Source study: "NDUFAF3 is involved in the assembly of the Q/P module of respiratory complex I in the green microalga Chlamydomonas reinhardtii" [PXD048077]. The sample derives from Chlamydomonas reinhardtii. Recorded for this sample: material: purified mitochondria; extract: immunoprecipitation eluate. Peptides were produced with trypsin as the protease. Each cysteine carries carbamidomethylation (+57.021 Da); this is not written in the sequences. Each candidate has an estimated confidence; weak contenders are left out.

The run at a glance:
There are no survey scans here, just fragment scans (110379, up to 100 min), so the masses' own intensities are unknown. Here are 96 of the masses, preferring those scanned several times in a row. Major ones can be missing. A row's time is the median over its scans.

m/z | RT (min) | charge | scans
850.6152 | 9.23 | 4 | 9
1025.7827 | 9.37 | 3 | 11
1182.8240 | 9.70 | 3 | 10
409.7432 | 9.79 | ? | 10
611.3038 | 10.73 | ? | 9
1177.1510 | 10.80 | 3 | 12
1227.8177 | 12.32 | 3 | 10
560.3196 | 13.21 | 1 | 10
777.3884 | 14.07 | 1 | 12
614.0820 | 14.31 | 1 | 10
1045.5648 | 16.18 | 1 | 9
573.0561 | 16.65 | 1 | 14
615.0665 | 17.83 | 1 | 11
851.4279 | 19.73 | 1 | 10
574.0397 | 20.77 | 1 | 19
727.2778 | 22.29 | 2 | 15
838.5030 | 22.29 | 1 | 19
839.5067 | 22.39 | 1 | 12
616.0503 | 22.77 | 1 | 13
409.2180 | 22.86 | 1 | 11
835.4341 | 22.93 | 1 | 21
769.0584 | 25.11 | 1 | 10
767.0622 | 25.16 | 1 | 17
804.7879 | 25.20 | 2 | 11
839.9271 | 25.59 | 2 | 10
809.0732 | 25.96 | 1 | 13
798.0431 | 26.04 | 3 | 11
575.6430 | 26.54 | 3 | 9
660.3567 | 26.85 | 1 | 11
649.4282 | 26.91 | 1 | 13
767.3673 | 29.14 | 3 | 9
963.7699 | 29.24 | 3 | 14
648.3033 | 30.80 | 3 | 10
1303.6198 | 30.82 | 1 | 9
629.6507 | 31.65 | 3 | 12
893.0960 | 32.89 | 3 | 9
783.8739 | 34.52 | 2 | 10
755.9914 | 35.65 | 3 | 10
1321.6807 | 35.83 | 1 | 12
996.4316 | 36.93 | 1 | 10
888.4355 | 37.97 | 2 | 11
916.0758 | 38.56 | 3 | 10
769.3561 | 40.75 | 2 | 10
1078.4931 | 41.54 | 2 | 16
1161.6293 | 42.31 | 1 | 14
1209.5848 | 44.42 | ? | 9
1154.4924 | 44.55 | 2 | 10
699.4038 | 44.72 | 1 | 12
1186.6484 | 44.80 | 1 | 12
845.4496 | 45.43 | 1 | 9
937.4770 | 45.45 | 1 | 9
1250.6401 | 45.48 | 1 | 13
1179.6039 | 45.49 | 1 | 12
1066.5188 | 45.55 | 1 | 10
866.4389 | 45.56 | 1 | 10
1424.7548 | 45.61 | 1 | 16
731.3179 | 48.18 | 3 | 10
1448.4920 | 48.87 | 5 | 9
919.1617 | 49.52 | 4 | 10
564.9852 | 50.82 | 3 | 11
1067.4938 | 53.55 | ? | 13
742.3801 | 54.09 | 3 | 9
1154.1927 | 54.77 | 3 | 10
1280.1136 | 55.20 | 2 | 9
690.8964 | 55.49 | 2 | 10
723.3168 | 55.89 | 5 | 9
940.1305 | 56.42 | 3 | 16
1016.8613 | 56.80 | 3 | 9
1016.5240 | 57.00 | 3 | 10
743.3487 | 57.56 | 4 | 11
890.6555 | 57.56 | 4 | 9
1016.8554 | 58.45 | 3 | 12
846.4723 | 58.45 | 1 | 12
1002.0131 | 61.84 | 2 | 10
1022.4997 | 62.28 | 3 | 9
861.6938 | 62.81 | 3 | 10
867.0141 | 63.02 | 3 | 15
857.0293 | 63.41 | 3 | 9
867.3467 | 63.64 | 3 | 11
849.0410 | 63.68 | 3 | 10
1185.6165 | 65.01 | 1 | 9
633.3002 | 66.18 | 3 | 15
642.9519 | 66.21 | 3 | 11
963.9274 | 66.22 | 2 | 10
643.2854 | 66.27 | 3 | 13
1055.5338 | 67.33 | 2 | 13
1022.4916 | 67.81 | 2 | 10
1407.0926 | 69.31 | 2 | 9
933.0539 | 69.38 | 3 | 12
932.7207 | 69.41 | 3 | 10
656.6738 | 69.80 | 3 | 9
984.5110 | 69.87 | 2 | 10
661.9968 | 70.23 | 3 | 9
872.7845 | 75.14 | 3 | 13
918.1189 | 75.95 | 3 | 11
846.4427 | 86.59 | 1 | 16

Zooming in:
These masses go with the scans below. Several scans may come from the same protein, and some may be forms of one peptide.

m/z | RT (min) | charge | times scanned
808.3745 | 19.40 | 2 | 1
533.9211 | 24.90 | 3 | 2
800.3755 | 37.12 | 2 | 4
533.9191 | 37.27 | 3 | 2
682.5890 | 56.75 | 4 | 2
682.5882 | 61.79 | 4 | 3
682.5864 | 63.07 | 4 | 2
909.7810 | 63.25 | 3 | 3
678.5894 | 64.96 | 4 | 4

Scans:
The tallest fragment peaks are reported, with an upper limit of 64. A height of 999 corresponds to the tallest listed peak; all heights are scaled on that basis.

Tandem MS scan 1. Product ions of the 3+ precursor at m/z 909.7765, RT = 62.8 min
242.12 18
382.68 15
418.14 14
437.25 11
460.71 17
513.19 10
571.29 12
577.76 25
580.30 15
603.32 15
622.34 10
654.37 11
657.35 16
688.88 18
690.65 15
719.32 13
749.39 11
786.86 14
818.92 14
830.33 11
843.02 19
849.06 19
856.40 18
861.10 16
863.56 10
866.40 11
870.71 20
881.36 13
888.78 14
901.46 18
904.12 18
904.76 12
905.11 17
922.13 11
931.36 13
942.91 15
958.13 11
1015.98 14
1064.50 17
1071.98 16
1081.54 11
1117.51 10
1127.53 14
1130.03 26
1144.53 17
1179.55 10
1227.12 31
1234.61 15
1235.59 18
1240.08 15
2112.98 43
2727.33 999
Possible identities:
- MKELLSMEEM[Oxidation]NTKDTSLDQLLNK | low, 45%
- MKELLSM[Oxidation]EEMNTKDTSLDQLLNK | very low, 10%
- anything else | low, 45%
The doubt is over which residue is modified.
From: Uncharacterized protein (CHLRE_02g077200v5, A0A2K3E093), if the peptide is right
What each peak is for the first candidate: y14^2 at 818.92, precursor-17^3 at 904.12, b16^2 at 942.91, y21^2 at 1234.61, b18 at 2112.98, precursor at 2727.33

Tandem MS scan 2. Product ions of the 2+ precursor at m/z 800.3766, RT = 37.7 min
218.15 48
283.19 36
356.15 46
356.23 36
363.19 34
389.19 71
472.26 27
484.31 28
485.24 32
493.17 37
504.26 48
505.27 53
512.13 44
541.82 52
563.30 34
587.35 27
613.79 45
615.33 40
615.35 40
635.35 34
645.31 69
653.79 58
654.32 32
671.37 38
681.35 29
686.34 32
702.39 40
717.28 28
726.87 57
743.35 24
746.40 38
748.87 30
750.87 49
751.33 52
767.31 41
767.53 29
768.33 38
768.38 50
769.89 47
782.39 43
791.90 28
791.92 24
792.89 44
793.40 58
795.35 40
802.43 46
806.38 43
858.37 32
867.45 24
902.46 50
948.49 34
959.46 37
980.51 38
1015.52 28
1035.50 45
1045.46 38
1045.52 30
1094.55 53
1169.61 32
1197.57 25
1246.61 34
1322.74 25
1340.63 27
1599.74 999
Possible identities:
- MKELLSM[Oxidation]EEMNTK | moderate, 75%
- MKELLSMEEM[Oxidation]NTK | very low, 10%
The doubt is over which residue is modified.
From: Uncharacterized protein (CHLRE_02g077200v5, A0A2K3E093)
What each peak is for the first candidate: b3 at 389.19, b4-17 at 485.24, b5 at 615.35, b6 at 702.39, y6 at 751.33, precursor-64^2 at 768.38, precursor at 1599.74

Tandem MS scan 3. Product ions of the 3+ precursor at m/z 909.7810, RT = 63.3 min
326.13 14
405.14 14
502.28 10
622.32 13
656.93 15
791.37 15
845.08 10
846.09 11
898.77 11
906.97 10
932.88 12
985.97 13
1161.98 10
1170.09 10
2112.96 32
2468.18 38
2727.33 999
Possible identities:
- MKELLSMEEM[Oxidation]NTKDTSLDQLLNK | very low, 30%
- MKELLSM[Oxidation]EEMNTKDTSLDQLLNK | very low, 30%
- anything else | low, 40%
The doubt is over which residue is modified.
From: Uncharacterized protein (CHLRE_02g077200v5, A0A2K3E093), if the peptide is right
What each peak is for the first candidate: b4 at 502.28, b13^2 at 791.37, y20^2 at 1170.09, b18 at 2112.96, y21 at 2468.18, precursor at 2727.33

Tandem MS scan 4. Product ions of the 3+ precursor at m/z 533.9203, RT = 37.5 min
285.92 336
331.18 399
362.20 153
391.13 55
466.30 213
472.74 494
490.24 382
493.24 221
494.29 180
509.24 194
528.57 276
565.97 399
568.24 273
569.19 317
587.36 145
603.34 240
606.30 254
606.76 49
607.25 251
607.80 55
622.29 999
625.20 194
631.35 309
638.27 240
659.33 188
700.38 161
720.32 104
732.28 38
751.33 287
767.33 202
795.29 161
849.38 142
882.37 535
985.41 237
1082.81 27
Possible identities:
- M[Oxidation]KELLSMEEMNTK | very high, 98%
From: Uncharacterized protein (CHLRE_02g077200v5, A0A2K3E093)
What each peak is: y3 at 362.20, y4 at 493.24, y5 at 622.29, b5 at 631.35, b6-18 at 700.38, y6 at 751.33, y7 at 882.37

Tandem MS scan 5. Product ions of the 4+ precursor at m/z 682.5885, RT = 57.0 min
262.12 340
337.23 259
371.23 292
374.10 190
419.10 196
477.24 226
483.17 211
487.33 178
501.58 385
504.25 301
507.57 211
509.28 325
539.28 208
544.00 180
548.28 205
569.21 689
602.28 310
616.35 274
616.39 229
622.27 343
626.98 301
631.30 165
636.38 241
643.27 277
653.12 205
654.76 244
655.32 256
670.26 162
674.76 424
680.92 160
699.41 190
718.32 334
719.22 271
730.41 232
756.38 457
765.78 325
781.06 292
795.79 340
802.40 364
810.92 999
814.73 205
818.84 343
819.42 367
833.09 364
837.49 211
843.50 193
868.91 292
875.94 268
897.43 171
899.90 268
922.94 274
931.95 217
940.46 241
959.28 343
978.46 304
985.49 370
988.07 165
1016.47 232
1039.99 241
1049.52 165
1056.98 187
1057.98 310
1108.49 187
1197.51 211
Possible identities:
- M[Oxidation]KELLSMEEMNTKDTSLDQLLNK | low, 50%
- MKELLSM[Oxidation]EEMNTKDTSLDQLLNK | very low, 35%
The doubt is over which residue is modified.
From: Uncharacterized protein (CHLRE_02g077200v5, A0A2K3E093)
What each peak is for the first candidate: y4 at 487.33, y16^3 at 626.98, b12-18^2 at 718.32, y6 at 730.41, y14-17^2 at 802.40, y14^2 at 810.92, y7 at 843.50, b8 at 978.46, y18-18^2 at 1039.99, b18^2 at 1056.98

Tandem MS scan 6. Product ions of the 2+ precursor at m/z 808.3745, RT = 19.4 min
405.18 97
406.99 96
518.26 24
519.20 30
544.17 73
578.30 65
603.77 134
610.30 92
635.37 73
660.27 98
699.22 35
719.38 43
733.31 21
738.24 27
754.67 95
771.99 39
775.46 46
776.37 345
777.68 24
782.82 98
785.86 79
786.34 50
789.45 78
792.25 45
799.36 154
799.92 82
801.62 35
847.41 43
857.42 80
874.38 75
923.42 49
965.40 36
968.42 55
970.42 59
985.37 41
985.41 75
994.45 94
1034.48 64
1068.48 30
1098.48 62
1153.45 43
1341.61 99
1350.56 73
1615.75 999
Possible identities:
- M[Oxidation]KELLSM[Oxidation]EEMNTK | high, 85%
- anything else | very low, 15%
From: Uncharacterized protein (CHLRE_02g077200v5, A0A2K3E093)
What each peak is: b3 at 405.18, b4 at 518.26, y6-18 at 733.31, precursor-64^2 at 776.37, precursor-18^2 at 799.36, b7-18 at 847.41, y8 at 985.41, b8 at 994.45, y9-64 at 1034.48, y9 at 1098.48, b11-18 at 1350.56

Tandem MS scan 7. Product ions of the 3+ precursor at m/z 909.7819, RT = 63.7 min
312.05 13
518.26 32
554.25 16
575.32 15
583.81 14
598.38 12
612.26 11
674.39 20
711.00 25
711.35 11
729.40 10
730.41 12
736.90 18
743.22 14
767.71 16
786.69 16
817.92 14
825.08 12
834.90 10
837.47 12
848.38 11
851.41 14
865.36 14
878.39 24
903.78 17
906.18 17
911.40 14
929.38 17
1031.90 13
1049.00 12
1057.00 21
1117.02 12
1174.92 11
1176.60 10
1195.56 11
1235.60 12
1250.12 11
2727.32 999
Possible identities:
- M[Oxidation]KELLSMEEMNTKDTSLDQLLNK | low, 55%
- anything else | low, 45%
From: Uncharacterized protein (CHLRE_02g077200v5, A0A2K3E093), if the peptide is right
What each peak is: b4 at 518.26, b9^2 at 554.25, y6 at 730.41, precursor-18^3 at 903.78, y18^2 at 1049.00, b18^2 at 1057.00, precursor at 2727.32

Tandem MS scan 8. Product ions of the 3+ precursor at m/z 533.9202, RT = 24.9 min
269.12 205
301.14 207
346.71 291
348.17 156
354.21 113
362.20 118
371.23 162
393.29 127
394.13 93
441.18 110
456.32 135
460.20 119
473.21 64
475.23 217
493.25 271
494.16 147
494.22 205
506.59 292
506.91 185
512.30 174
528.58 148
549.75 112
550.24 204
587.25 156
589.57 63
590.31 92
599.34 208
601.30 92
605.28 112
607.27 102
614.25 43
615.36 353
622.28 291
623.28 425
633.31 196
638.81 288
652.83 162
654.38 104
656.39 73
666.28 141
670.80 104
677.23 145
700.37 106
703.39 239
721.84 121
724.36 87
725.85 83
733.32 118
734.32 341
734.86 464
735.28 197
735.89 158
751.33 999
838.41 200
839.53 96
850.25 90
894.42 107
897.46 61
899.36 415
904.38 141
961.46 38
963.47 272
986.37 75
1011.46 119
The same precursor as scan 4, but 13 min earlier. A modification may sit on another residue here, which would move the fragments between the two sites. The peaks in common include that scan's y3, y4, y5 and y6.
Possible identities:
- MKELLSM[Oxidation]EEMNTK | very high, 99%
From: Uncharacterized protein (CHLRE_02g077200v5, A0A2K3E093)
What each peak is: y3 at 362.20, y7-17^2 at 441.18, y4-18 at 475.23, y4 at 493.25, y9^2 at 549.75, b5 at 615.36, y5 at 622.28, y11-64^2 at 638.81, y11^2 at 670.80, y12-18^2 at 725.85, y6-18 at 733.32, y12^2 at 734.86, y6 at 751.33

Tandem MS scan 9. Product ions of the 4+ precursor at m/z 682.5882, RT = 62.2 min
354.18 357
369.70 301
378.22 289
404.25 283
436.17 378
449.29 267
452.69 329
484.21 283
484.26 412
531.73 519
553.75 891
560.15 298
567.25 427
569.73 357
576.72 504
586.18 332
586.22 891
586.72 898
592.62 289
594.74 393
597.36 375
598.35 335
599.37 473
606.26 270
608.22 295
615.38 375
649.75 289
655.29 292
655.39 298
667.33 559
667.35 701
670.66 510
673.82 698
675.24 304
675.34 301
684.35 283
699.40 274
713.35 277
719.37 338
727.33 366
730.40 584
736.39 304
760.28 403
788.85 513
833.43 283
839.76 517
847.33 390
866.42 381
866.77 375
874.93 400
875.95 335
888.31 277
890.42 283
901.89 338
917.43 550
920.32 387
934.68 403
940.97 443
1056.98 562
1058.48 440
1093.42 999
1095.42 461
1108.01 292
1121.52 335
Possible identities:
- MKELLSMEEM[Oxidation]NTKDTSLDQLLNK | low, 50%
- MKELLSM[Oxidation]EEMNTKDTSLDQLLNK | very low, 5%
- anything else | low, 45%
The doubt is over which residue is modified.
From: Uncharacterized protein (CHLRE_02g077200v5, A0A2K3E093), if the peptide is right
What each peak is for the first candidate: b4-18 at 484.26, y5-17 at 598.35, y5 at 615.38, b12^2 at 727.33, y6 at 730.40, y13-18^2 at 736.39, b7 at 833.43, y15-17^2 at 874.93, b18^2 at 1056.98

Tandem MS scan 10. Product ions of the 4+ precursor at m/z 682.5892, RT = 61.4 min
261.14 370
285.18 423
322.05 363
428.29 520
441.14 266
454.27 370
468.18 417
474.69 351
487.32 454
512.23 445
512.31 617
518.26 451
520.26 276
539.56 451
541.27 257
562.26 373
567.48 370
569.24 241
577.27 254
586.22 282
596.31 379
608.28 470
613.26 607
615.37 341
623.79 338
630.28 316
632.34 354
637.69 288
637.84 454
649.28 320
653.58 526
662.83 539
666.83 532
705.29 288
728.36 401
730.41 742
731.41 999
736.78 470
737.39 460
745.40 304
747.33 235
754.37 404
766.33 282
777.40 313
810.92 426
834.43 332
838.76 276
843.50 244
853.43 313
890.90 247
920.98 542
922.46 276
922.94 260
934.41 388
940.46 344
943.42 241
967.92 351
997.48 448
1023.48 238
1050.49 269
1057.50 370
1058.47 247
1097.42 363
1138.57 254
Possible identities:
- M[Oxidation]KELLSMEEMNTKDTSLDQLLNK | high, 85%
- anything else | very low, 15%
From: Uncharacterized protein (CHLRE_02g077200v5, A0A2K3E093)
What each peak is: y4 at 487.32, b4 at 518.26, y5 at 615.37, y11^2 at 637.84, y6 at 730.41, y13^2 at 745.40, y14^2 at 810.92, y7 at 843.50, b15-17^2 at 890.90, b16-17^2 at 934.41

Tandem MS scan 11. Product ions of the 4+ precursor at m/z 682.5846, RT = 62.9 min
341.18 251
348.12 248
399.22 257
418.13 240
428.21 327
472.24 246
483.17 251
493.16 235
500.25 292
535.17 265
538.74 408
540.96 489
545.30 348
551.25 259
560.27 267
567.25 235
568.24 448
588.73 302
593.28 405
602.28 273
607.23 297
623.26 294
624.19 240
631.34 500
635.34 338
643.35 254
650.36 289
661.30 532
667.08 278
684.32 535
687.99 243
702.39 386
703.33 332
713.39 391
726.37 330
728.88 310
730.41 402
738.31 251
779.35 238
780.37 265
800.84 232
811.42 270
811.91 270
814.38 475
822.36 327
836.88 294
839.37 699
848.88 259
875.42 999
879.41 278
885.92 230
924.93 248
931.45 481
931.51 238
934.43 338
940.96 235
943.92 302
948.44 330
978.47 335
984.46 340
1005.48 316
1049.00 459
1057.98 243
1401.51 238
Possible identities:
- M[Oxidation]KELLSMEEMNTKDTSLDQLLNK | low, 60%
- anything else | low, 40%
From: Uncharacterized protein (CHLRE_02g077200v5, A0A2K3E093), if the peptide is right
What each peak is: b3-64 at 341.18, b4-18 at 500.25, b5 at 631.34, y6-17 at 713.39, y6 at 730.41, b14^2 at 848.88, y16-17^2 at 931.45, b8 at 978.47, y17^2 at 1005.48, y18^2 at 1049.00

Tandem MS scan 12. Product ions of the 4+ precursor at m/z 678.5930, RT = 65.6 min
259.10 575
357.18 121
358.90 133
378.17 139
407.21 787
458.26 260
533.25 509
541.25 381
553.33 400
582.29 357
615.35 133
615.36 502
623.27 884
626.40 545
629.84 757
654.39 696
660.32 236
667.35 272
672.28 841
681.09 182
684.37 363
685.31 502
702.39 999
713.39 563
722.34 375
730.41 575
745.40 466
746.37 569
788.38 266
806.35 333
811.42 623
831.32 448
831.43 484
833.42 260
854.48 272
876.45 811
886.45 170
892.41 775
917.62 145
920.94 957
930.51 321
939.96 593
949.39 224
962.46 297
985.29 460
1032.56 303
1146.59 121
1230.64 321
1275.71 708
Possible identities:
- MKELLSMEEMNTKDTSLDQLLNK | high, 90%
From: Uncharacterized protein (CHLRE_02g077200v5, A0A2K3E093)
What each peak is: b5 at 615.35, b6-18 at 684.37, b6 at 702.39, y6-17 at 713.39, y6 at 730.41, y13^2 at 745.40, b7 at 833.42, y8 at 930.51, y16^2 at 939.96, b8 at 962.46, y10 at 1146.59

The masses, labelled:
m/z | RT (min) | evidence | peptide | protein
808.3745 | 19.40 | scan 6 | M[Oxidation]KELLSM[Oxidation]EEMNTK | Uncharacterized protein (A0A2K3E093)
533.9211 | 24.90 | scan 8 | MKELLSM[Oxidation]EEMNTK | Uncharacterized protein (A0A2K3E093)
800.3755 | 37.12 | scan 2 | MKELLSM[Oxidation]EEMNTK (site uncertain) | Uncharacterized protein (A0A2K3E093)
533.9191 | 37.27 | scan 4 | M[Oxidation]KELLSMEEMNTK | Uncharacterized protein (A0A2K3E093)
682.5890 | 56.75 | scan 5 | M[Oxidation]KELLSMEEMNTKDTSLDQLLNK (site uncertain) | Uncharacterized protein (A0A2K3E093)
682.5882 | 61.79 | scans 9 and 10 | M[Oxidation]KELLSMEEMNTKDTSLDQLLNK | Uncharacterized protein (A0A2K3E093)
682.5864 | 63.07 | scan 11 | M[Oxidation]KELLSMEEMNTKDTSLDQLLNK (uncertain) | Uncharacterized protein (A0A2K3E093), if the peptide is right
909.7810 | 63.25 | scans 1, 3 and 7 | M[Oxidation]KELLSMEEMNTKDTSLDQLLNK (uncertain) | Uncharacterized protein (A0A2K3E093), if the peptide is right
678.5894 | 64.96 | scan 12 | MKELLSMEEMNTKDTSLDQLLNK | Uncharacterized protein (A0A2K3E093)

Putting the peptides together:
- Scans 2, 4, 5, 6, 8, 10 and 12: 2 peptides of Uncharacterized protein (CHLRE_02g077200v5, A0A2K3E093). These scans cover residues 1-23 of its 273 residues. Scans 1, 3, 7, 9 and 11 may belong here too.